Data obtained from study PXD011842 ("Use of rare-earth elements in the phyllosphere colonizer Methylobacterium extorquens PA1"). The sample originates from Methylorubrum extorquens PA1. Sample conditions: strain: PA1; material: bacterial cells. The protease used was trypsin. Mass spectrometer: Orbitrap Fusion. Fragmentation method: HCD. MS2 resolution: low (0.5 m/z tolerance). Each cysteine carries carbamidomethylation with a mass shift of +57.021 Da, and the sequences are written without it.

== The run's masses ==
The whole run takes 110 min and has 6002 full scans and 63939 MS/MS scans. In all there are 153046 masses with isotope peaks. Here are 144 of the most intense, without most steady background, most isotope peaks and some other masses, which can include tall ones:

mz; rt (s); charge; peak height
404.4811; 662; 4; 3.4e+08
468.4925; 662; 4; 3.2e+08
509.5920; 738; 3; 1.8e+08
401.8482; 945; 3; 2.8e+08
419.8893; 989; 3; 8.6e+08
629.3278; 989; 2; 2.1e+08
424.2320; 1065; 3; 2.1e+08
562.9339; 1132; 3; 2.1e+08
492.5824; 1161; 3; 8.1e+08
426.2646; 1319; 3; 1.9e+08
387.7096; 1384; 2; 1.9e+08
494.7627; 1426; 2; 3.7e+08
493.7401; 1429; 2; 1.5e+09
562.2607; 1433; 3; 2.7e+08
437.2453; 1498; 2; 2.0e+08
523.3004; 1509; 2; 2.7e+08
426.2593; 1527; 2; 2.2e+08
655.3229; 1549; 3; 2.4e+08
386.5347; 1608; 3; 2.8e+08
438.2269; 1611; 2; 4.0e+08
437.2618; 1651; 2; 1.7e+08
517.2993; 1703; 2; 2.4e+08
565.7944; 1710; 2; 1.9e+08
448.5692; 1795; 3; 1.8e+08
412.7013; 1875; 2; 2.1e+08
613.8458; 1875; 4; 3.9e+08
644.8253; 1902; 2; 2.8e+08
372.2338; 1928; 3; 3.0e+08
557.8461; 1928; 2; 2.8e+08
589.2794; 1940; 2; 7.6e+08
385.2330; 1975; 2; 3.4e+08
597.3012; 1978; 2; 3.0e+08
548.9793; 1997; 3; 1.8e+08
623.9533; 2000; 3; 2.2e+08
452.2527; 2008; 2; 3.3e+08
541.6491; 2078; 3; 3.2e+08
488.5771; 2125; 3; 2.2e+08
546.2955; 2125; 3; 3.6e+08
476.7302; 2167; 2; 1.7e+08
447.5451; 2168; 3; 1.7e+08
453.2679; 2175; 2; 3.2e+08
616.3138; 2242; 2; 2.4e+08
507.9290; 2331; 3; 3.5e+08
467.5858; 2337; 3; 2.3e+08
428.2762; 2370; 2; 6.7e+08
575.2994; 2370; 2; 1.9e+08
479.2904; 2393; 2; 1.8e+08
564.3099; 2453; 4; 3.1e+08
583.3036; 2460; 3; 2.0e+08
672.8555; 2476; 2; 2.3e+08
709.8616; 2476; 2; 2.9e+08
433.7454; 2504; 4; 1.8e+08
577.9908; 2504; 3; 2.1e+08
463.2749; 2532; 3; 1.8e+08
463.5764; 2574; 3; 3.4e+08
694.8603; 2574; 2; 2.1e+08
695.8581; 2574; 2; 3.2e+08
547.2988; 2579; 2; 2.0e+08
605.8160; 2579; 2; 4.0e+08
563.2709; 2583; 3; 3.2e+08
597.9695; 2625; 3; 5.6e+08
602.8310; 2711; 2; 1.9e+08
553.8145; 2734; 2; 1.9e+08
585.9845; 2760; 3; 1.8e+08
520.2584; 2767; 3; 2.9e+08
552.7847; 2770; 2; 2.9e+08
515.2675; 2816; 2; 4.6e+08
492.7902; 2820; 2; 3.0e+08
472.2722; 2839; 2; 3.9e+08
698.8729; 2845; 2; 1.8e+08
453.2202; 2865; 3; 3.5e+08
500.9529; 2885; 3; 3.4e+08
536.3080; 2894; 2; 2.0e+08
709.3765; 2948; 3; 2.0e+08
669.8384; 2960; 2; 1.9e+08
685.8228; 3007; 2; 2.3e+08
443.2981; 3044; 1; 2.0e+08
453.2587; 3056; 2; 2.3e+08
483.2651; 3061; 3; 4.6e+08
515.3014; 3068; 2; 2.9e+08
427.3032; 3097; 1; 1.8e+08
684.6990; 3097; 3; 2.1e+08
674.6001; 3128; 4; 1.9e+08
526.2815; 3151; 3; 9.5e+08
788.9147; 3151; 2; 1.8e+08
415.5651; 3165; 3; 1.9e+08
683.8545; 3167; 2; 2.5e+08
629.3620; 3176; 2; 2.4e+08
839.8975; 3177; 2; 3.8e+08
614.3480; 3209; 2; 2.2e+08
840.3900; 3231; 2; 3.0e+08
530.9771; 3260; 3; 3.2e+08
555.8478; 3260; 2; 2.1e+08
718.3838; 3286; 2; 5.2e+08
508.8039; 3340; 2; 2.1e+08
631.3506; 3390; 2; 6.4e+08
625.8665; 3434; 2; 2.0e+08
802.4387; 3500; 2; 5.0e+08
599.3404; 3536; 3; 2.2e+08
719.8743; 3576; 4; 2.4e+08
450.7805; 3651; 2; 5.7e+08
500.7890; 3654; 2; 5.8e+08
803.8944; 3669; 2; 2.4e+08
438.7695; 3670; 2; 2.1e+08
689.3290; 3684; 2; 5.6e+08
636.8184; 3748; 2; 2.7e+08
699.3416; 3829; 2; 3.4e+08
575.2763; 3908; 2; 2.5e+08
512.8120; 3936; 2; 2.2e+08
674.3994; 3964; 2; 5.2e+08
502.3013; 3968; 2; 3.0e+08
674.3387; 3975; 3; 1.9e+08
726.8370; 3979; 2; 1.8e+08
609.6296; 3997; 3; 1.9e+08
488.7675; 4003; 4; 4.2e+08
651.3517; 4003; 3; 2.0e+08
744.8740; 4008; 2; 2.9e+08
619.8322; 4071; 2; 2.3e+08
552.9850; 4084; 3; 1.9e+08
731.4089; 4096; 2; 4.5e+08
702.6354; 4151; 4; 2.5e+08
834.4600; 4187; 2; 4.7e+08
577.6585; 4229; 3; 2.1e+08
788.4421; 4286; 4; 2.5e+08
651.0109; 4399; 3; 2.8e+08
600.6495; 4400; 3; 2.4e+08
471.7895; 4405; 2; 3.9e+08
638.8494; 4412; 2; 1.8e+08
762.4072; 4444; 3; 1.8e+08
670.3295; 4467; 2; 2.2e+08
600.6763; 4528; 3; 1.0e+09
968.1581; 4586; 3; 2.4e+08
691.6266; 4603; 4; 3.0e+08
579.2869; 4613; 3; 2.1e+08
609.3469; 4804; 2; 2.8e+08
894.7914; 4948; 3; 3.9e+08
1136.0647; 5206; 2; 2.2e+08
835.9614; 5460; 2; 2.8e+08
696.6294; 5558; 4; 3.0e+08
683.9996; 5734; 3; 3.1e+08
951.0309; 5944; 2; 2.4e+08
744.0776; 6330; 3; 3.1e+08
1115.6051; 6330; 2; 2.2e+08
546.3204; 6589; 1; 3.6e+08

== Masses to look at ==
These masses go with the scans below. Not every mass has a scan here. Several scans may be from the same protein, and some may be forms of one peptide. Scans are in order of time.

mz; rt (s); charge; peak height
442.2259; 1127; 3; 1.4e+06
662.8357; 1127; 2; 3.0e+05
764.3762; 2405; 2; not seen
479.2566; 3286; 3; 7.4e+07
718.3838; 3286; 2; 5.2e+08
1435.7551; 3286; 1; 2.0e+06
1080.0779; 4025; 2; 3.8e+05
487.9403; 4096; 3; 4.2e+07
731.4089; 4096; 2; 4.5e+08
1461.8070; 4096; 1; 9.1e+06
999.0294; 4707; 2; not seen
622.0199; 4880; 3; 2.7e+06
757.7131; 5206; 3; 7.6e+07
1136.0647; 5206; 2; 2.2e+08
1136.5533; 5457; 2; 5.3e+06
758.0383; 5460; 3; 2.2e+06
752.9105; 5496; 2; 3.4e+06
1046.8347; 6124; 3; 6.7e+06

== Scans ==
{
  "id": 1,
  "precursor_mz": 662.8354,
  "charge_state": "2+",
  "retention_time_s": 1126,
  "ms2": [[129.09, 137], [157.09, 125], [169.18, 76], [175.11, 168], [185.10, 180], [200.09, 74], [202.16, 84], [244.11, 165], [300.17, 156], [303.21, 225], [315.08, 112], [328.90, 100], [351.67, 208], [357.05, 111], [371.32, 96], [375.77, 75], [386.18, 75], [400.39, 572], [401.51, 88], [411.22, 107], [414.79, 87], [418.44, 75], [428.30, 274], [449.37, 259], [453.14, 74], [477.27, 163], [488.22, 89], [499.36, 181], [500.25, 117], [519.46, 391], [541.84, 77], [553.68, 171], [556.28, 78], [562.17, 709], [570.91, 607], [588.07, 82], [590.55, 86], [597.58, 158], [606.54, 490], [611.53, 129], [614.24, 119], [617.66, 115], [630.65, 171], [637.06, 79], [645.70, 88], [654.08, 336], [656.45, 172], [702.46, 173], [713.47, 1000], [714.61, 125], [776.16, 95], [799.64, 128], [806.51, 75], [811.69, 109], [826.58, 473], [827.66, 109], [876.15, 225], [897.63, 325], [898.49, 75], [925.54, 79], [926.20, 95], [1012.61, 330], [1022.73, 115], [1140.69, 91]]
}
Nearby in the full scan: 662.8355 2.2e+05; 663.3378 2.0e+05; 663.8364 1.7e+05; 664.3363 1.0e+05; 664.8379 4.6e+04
Peak annotations:
ion	m/z
y1 +R	175.11
y2 +Q	303.21
y4 +SE	519.46
y5 +H	656.45
y6 +G	713.47
y7 +L	826.58
y8 +A	897.63
y8 2+	449.37
y9 +D	1012.61
y10 +Q	1140.69
y10 2+	570.91
y11 2+ +A	606.54
b2 +LA	185.10
b4 +QD	428.30
b5 +A	499.36
b8 +LGH	806.51
b10 +SE	1022.73
b4-NH3	411.22
a4	400.39
parent-H2O 2+	654.08
y6 13C	714.61
y7 13C	827.66
y8 13C	898.49
Possible sequences: {"LAQDALGHSEQR": "99%"}
Protein: histidine kinase (BK022_05370, A0A1S1P8C4, Methylorubrum extorquens)

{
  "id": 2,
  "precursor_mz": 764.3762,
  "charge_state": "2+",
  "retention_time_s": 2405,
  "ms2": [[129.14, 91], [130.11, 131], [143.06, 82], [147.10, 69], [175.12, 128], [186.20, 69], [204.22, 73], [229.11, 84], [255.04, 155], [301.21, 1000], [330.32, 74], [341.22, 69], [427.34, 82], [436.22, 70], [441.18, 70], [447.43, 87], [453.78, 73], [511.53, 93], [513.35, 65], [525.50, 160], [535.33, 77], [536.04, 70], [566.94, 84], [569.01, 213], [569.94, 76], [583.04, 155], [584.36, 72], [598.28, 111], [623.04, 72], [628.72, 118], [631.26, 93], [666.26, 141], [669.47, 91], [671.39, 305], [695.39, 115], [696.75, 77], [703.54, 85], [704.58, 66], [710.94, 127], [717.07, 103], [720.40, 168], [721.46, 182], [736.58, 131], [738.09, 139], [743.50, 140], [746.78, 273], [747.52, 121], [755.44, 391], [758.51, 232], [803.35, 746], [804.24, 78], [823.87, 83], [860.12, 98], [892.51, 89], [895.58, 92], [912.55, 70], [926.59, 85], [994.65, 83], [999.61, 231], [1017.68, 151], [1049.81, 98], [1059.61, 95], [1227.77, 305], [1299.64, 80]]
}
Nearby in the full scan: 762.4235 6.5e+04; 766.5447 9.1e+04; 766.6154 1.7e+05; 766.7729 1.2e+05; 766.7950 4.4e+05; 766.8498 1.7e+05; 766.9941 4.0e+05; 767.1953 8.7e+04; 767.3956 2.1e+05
Peak annotations:
ion	m/z
y1 +K	147.10
y2 +G	204.22
y3 +P	301.21
y5 +PL	511.53
y7 +GT	669.47
y9 +QD	912.55
y10 +H	1049.81
y10 2+	525.50
y11 2+ +S	569.01
y12 +Y	1299.64
b2 +DL	229.11
b9	1017.68
b11 +PL	1227.77
y1-H2O	129.14
y2-H2O	186.20
y9-NH3	895.58
b5-H2O	598.28
b9-H2O	999.61
parent-H2O 2+	755.44
Possible sequences: {"DLYSHQDGTPLPGK": "99%"}
Protein: histidine kinase (BK022_05370, A0A1S1P8C4, Methylorubrum extorquens)

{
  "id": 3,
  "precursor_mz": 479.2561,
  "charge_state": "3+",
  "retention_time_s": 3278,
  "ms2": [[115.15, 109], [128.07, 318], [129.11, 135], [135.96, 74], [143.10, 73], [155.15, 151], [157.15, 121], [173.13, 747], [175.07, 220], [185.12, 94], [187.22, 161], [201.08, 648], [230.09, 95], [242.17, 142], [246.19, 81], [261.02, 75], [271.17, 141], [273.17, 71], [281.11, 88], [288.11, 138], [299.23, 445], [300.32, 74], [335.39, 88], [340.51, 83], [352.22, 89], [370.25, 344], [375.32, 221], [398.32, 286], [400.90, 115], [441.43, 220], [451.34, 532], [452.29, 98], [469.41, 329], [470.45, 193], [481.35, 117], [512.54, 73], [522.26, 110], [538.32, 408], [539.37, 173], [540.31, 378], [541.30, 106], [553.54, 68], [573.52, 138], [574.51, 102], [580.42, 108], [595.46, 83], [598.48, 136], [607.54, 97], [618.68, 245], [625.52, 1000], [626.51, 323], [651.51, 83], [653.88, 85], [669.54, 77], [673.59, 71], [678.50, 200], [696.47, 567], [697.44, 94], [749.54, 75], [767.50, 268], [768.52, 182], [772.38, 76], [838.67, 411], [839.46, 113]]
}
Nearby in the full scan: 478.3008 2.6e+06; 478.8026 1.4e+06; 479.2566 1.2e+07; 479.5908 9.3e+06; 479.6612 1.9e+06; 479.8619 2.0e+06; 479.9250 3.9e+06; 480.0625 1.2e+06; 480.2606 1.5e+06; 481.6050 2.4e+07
Peak annotations:
ion	m/z
y1 +R	175.07
y2 +L	288.11
y3 +Y	451.34
y4 +S	538.32
y5 +S	625.52
y6 +A	696.47
y7 +A	767.50
y8 +A	838.67
y9 2+ +V	469.41
y13 2+	618.68
b2 +VT	201.08
b7	598.48
b8 +A	669.54
b8 2+	335.39
y1-H2O	157.15
y6-H2O	678.50
y7-H2O	749.54
b6-H2O	481.35
b7-H2O	580.42
a2	173.13
Imm-Y	135.96
y3 13C	452.29
y4 13C	539.37
y5 13C	626.51
y6 13C	697.44
Possible sequences: {"VTPGSGVAAASSYLR": "99%"}
Protein: Serine--glyoxylate aminotransferase (KEC54_10185, A0AAX3WMZ9, Methylorubrum extorquens)

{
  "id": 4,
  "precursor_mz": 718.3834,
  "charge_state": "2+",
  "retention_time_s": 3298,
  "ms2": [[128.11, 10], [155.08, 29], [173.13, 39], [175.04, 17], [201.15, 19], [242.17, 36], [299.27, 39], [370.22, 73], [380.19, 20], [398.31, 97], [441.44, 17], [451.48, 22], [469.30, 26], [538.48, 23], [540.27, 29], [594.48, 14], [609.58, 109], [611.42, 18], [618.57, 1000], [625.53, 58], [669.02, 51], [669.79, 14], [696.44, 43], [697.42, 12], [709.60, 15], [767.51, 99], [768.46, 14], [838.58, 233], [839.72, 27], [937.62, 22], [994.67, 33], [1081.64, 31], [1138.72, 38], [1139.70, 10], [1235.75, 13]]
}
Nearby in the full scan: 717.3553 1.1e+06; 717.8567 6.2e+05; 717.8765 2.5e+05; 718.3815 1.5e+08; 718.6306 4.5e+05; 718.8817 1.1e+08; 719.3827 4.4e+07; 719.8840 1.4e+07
Same neutral mass as scan 3, at another charge and at about the same time. Shared peaks include scan 3's y3, y4, y5, y6, y7, y8, y9 2+ and y13 2+.
Peak annotations:
ion	m/z
y3 +YLR	451.48
y4 +S	538.48
y5 +S	625.53
y6 +A	696.44
y7 +A	767.51
y8 +A	838.58
y9 +V	937.62
y9 2+	469.30
y10 +G	994.67
y11 +S	1081.64
y12 +G	1138.72
y13 +P	1235.75
y13 2+	618.57
y14 2+ +T	669.02
y13-H2O 2+	609.58
a2	173.13
y6 13C	697.42
y7 13C	768.46
y8 13C	839.72
y12 13C	1139.70
Possible sequences: {"VTPGSGVAAASSYLR": "99%"}
Protein: Serine--glyoxylate aminotransferase (KEC54_10185, A0AAX3WMZ9, Methylorubrum extorquens)

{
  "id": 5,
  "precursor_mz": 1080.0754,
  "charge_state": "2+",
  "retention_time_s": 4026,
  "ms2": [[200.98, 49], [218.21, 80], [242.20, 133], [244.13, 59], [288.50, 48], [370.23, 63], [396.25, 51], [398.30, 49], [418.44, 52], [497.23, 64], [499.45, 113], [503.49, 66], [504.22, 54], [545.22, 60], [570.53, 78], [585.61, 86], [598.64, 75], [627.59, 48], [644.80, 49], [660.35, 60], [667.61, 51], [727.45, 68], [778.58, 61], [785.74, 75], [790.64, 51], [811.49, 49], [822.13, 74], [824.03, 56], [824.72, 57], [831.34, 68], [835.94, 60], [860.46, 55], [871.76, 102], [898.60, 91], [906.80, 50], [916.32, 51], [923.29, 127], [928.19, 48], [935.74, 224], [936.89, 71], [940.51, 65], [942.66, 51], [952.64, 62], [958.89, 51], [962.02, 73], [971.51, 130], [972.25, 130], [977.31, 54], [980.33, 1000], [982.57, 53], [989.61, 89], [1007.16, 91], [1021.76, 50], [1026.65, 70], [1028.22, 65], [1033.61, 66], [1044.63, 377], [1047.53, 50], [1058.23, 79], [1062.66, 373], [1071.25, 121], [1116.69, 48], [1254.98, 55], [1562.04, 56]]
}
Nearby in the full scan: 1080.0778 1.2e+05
Peak annotations:
ion	m/z
y2 +KA	218.21
y15	1562.04
y20 2+	980.33
b10	811.49
a7	570.53
y5 or b6	499.45
y8 or b11	898.60
parent-H2O 2+	1071.25
Possible sequences: {"VTPGSGVAAASSYLRENPLAKA": "45%", "another sequence or form": "55%"}
Protein: Serine--glyoxylate aminotransferase (KEC54_10185, A0AAX3WMZ9, Methylorubrum extorquens), if the peptide is right

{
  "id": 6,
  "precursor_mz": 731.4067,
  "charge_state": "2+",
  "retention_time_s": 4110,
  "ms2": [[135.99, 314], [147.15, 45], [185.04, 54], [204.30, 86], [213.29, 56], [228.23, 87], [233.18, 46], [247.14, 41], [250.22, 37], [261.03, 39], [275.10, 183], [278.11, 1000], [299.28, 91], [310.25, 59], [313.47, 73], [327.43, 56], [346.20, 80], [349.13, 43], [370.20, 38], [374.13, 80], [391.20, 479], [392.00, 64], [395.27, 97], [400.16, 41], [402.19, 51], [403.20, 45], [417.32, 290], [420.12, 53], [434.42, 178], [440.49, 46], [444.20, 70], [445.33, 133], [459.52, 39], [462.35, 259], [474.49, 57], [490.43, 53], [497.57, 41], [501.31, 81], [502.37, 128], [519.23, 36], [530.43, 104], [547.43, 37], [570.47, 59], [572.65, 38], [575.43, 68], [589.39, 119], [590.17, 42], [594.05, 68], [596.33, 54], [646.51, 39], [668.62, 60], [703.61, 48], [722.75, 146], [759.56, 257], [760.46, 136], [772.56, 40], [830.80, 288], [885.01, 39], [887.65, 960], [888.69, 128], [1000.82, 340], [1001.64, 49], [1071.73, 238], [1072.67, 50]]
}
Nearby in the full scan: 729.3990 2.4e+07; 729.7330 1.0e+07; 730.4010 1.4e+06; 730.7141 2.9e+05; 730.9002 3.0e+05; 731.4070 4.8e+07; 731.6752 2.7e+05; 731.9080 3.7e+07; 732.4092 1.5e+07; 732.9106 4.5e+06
Peak annotations:
ion	m/z
y1 +K	147.15
y2 +G	204.30
y5 +QVA	502.37
y6 +S	589.39
y8 +GL	759.56
y10 +GA	887.65
y11 +L	1000.82
y12 +A	1071.73
b2 +YN	278.11
b3 +L	391.20
b4 +A	462.35
b5 +L	575.43
b7 +GA	703.61
b4-NH3	445.33
a2	250.22
a4	434.42
a5	547.43
parent-H2O 2+	722.75
y10 13C	888.69
y11 13C	1001.64
y12 13C	1072.67
Possible sequences: {"YNLALGAGLSQVAGK": "99%"}
Protein: Serine--glyoxylate aminotransferase (KEC54_10185, A0AAX3WMZ9, Methylorubrum extorquens)

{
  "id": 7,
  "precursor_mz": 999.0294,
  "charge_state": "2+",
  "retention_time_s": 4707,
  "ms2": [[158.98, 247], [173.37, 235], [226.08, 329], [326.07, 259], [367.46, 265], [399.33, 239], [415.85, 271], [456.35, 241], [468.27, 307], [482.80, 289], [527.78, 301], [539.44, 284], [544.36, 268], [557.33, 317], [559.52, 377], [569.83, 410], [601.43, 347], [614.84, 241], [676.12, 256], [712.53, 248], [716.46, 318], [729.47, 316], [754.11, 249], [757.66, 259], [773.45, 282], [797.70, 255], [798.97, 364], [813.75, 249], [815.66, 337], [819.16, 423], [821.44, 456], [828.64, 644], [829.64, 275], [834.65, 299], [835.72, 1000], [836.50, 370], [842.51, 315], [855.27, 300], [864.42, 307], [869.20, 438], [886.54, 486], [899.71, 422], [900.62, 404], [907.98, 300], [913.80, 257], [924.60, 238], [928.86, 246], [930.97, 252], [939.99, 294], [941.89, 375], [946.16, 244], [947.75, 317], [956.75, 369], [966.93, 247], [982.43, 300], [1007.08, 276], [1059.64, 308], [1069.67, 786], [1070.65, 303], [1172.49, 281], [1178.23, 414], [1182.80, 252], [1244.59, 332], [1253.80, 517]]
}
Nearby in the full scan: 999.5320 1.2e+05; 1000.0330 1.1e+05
Peak annotations:
ion	m/z
y5	559.52
y8 +GPD	828.64
y9 +A	899.71
y11 +GL	1069.67
y12 +I	1182.80
y13 +A	1253.80
y15 2+ +ME	757.66
y17 2+ +GV	835.72
b8	815.66
b9 +I	928.86
b4-H2O	367.46
b8-H2O	797.70
a5	456.35
y8 13C	829.64
y11 13C	1070.65
Possible sequences: {"VLDGVMEAIGLAGPDKAGQR": "99%"}
Protein: Histidine--tRNA ligase (hisS, A0AAX3WJ73, Methylorubrum extorquens)

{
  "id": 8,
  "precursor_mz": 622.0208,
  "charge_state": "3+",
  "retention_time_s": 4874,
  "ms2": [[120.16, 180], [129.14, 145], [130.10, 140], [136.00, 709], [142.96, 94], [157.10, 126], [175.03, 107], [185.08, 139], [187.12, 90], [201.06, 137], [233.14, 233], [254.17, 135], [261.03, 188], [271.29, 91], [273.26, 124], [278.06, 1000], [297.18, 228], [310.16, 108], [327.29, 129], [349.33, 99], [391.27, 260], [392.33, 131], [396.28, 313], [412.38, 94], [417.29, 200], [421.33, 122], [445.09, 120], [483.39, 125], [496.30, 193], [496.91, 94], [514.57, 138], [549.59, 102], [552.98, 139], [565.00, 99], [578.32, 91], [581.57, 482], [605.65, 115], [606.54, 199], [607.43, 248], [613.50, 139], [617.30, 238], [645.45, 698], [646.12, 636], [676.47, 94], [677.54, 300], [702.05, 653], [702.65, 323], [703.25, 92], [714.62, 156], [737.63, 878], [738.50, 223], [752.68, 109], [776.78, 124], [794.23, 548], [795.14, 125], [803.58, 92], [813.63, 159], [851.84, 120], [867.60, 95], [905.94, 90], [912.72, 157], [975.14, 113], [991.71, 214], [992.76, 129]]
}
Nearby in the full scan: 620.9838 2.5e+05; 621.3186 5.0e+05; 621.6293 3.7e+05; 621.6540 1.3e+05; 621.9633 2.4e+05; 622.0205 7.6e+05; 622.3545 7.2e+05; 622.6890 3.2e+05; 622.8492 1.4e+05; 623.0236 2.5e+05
Compared with scan 6, this peptide measures about 402.24 Da heavier. Shared peaks include that scan's b3. Moved by the same mass: scan 6's y1 to 549.59 (y4 here), y2 to 606.54 (y5 here), y6 to 991.71 (y9 here).
Peak annotations:
ion	m/z
y3 +VFR	421.33
y4 +K	549.59
y5 +G	606.54
y6 +A	677.54
y9 +SQV	991.71
y10 2+ +L	552.98
y11 2+ +G	581.57
y12 2+ +A	617.30
y13 2+ +G	645.45
y14 2+ +L	702.05
y15 2+ +A	737.63
y16 2+ +L	794.23
b3 +YNL	391.27
Imm-F	120.16
y9 13C	992.76
Possible sequences: {"YNLALGAGLSQVAGKVFR": "99%"}
Protein: Serine--glyoxylate aminotransferase (KEC54_10185, A0AAX3WMZ9, Methylorubrum extorquens)

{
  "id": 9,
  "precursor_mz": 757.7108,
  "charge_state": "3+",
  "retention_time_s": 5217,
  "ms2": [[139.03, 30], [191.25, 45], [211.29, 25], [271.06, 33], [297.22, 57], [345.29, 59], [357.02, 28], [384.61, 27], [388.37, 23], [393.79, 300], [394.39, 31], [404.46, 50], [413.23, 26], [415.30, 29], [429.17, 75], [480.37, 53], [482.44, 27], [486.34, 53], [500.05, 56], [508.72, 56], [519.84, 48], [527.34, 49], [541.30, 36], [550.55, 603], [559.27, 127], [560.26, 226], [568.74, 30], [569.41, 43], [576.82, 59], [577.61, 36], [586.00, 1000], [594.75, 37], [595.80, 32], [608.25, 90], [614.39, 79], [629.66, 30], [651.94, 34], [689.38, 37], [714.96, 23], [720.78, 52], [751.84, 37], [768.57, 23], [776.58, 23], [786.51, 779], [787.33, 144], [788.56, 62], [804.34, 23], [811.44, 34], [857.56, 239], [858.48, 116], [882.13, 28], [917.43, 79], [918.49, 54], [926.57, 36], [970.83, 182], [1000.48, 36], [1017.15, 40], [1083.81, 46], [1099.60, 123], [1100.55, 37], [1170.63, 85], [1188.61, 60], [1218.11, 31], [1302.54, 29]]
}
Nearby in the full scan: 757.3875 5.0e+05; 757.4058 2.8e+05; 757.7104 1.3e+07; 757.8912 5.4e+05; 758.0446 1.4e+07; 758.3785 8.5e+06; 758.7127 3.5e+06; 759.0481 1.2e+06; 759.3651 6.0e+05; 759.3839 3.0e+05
Peak annotations:
ion	m/z
y6	560.26
y7 +E	689.38
y7 2+	345.29
y8 +P	786.51
y8 2+	393.79
y9 +A	857.56
b5	614.39
b8 +SDT	917.43
b10 2+ +VT	559.27
b11 +A	1188.61
y8-H2O	768.57
b10-H2O	1099.60
b10-H2O 2+	550.55
b11-H2O	1170.63
b11-H2O 2+	586.00
y8 13C	787.33
y9 13C	858.48
b8 13C	918.49
Possible sequences: {"SPEWNSDTVTAILAPEGVDAAK": "99%"}
Protein: Serine--glyoxylate aminotransferase (KEC54_10185, A0AAX3WMZ9, Methylorubrum extorquens)

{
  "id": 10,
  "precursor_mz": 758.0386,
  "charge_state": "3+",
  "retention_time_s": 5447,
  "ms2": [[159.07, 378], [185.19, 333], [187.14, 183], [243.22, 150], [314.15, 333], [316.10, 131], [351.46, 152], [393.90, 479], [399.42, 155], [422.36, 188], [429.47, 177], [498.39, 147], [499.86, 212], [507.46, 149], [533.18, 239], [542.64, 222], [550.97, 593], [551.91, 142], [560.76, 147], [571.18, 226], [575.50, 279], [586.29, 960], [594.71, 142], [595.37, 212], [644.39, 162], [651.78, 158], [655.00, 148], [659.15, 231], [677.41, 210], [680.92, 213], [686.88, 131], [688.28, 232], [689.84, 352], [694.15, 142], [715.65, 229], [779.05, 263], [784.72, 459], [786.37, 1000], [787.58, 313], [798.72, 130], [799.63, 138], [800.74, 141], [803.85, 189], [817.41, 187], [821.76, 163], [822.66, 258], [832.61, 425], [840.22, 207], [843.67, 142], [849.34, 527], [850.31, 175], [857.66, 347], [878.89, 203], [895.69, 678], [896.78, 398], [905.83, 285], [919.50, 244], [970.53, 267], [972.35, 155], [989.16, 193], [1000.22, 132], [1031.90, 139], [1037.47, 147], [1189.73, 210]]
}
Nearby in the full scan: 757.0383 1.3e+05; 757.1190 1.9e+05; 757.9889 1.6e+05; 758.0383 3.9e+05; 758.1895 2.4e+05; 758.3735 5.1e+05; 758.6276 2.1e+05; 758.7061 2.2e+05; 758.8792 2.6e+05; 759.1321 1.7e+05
Compared with scan 9, the neutral mass is about 0.98 Da heavier. Shared peaks include that scan's y8, y8 2+ and y9.
Peak annotations:
ion	m/z
y8	786.37
y8 2+	393.90
y9 +A	857.66
y9 2+	429.47
y10 +L	970.53
y11 2+ +I	542.64
b2 +SP	185.19
b3 +E	314.15
b7	817.41
b11	1189.73
b11 2+	595.37
b12 2+ +I	651.78
b11-H2O 2+	586.29
Imm-W	159.07
Possible sequences: {"SPEWN(+0.98)SDTVTAILAPEGVDAAK": "90%"}
Protein: Serine--glyoxylate aminotransferase (KEC54_10185, A0AAX3WMZ9, Methylorubrum extorquens)

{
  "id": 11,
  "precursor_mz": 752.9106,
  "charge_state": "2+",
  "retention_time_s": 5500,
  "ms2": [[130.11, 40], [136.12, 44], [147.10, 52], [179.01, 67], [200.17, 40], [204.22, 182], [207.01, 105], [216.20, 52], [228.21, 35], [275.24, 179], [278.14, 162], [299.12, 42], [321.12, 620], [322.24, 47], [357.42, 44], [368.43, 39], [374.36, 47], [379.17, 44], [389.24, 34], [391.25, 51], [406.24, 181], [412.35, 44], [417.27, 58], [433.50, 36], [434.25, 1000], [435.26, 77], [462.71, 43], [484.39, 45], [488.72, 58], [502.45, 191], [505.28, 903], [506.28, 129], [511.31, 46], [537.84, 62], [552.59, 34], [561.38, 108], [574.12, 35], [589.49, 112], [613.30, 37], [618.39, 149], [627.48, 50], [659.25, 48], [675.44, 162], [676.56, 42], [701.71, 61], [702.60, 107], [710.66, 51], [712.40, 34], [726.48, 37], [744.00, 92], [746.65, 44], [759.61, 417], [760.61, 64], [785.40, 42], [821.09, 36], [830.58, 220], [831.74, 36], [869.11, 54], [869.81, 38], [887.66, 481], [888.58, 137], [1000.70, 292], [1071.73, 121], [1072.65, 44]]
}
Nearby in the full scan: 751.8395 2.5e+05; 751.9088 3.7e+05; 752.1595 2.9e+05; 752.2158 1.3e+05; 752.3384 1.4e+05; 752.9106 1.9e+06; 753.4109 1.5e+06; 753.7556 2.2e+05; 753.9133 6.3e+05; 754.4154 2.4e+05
Relative to scan 6, this peptide measures about 43.01 Da heavier. The peaks in common include that scan's y1, y2, y5, y6, y8, y10, y11 and y12. Moved by the same mass: scan 6's b2 to 321.12, b3 to 434.25, b4 to 505.28, b5 to 618.39, b7 to 746.65.
Peak annotations:
ion	m/z
y1 +K	147.10
y2 +G	204.22
y3 +A	275.24
y4 +V	374.36
y5 +Q	502.45
y6 +S	589.49
y7 +L	702.60
y8 +G	759.61
y9 +A	830.58
y10 +G	887.66
y11 +L	1000.70
y12 +A	1071.73
b1 +(+43.01)-Y	207.01
b2 +N	321.12
b3 +L	434.25
b4 +A	505.28
b5 +L	618.39
b6 +G	675.44
b7 +A	746.65
y1-NH3	130.11
y5-H2O	484.39
b3-NH3	417.27
b8-H2O	785.40
a3	406.24
parent-H2O 2+	744.00
Imm-Y	136.12
b3 13C	435.26
b4 13C	506.28
b6 13C	676.56
y8 13C	760.61
y9 13C	831.74
y10 13C	888.58
y12 13C	1072.65
Possible sequences: {"(+43.01)-YNLALGAGLSQVAGK": "90%"}
Protein: Serine--glyoxylate aminotransferase (KEC54_10185, A0AAX3WMZ9, Methylorubrum extorquens)

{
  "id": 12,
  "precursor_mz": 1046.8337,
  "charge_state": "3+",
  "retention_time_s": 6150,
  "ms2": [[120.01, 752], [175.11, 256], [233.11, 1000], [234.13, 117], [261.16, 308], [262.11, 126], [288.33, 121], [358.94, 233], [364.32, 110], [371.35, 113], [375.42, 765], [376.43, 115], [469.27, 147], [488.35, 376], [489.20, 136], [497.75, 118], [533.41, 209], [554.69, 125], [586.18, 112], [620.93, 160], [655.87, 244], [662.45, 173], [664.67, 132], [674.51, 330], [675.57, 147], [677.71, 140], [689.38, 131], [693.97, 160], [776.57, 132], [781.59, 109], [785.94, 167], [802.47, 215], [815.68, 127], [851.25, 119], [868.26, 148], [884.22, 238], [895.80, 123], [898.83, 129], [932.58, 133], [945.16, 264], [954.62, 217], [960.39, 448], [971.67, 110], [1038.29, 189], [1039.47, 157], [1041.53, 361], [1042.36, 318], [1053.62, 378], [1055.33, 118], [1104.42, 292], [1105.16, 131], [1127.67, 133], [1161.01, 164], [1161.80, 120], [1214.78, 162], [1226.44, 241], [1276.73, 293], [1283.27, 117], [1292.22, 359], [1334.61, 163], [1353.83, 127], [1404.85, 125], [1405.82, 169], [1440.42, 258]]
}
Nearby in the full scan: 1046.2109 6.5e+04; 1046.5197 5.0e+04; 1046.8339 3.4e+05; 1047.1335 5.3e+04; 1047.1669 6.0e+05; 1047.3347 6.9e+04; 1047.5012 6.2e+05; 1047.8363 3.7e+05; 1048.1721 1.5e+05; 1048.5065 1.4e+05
Peak annotations:
ion	m/z
y1 +R	175.11
y2 +L	288.33
y3 +S	375.42
y4 +L	488.35
y5 +W	674.51
y6 +Q	802.47
y10	1276.73
y11 +Q	1404.85
y12 2+ +F	776.57
y16 2+	971.67
y24 3+	960.39
b2 +FL	261.16
b8	954.62
b12	1353.83
b12 2+	677.71
b15 2+ +FSF	868.26
b19 2+	1104.42
b18-H2O 2+	1038.29
a2	233.11
Imm-F	120.01
y3 13C	376.43
y4 13C	489.20
y5 13C	675.57
Possible sequences: {"FLPDLDRPNEGVFSFQDDDEQWLSLR": "99%"}
Protein: Histidine--tRNA ligase (hisS, A0AAX3WJ73, Methylorubrum extorquens)

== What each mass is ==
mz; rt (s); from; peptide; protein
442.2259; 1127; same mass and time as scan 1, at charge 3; LAQDALGHSEQR; histidine kinase (A0A1S1P8C4)
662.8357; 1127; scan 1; LAQDALGHSEQR; histidine kinase (A0A1S1P8C4)
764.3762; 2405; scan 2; DLYSHQDGTPLPGK; histidine kinase (A0A1S1P8C4)
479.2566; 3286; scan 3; VTPGSGVAAASSYLR; Serine--glyoxylate aminotransferase (A0AAX3WMZ9)
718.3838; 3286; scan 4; VTPGSGVAAASSYLR; Serine--glyoxylate aminotransferase (A0AAX3WMZ9)
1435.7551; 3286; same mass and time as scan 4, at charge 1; VTPGSGVAAASSYLR; Serine--glyoxylate aminotransferase (A0AAX3WMZ9)
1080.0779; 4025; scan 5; VTPGSGVAAASSYLRENPLAKA (only a guess); Serine--glyoxylate aminotransferase (A0AAX3WMZ9), if the peptide is right
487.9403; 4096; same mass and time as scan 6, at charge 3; YNLALGAGLSQVAGK; Serine--glyoxylate aminotransferase (A0AAX3WMZ9)
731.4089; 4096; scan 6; YNLALGAGLSQVAGK; Serine--glyoxylate aminotransferase (A0AAX3WMZ9)
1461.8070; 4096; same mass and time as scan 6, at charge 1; YNLALGAGLSQVAGK; Serine--glyoxylate aminotransferase (A0AAX3WMZ9)
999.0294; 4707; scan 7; VLDGVMEAIGLAGPDKAGQR; hisS
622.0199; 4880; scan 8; YNLALGAGLSQVAGKVFR; Serine--glyoxylate aminotransferase (A0AAX3WMZ9)
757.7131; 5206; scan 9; SPEWNSDTVTAILAPEGVDAAK; Serine--glyoxylate aminotransferase (A0AAX3WMZ9)
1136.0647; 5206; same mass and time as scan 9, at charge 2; SPEWNSDTVTAILAPEGVDAAK; Serine--glyoxylate aminotransferase (A0AAX3WMZ9)
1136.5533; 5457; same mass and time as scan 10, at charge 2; SPEWN(+0.98)SDTVTAILAPEGVDAAK; Serine--glyoxylate aminotransferase (A0AAX3WMZ9)
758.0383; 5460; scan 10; SPEWN(+0.98)SDTVTAILAPEGVDAAK; Serine--glyoxylate aminotransferase (A0AAX3WMZ9)
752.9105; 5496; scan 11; (+43.01)-YNLALGAGLSQVAGK; Serine--glyoxylate aminotransferase (A0AAX3WMZ9)
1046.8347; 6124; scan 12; FLPDLDRPNEGVFSFQDDDEQWLSLR; hisS

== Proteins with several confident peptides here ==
- Scans 1 and 2: 2 peptides of histidine kinase (BK022_05370, A0A1S1P8C4, Methylorubrum extorquens). These scans cover residues 143-154 and 780-793 of its 803 residues.
- Scans 3, 4, 6, 8, 9, 10 and 11: 4 peptides of Serine--glyoxylate aminotransferase (KEC54_10185, A0AAX3WMZ9, Methylorubrum extorquens). These scans cover residues 304-325, 334-351 and 381-395 of its 402 residues. Scan 5 may belong here too.
- Scans 7 and 12: 2 peptides of Histidine--tRNA ligase (hisS, A0AAX3WJ73, Methylorubrum extorquens). These scans cover residues 59-84 and 173-192 of its 503 residues.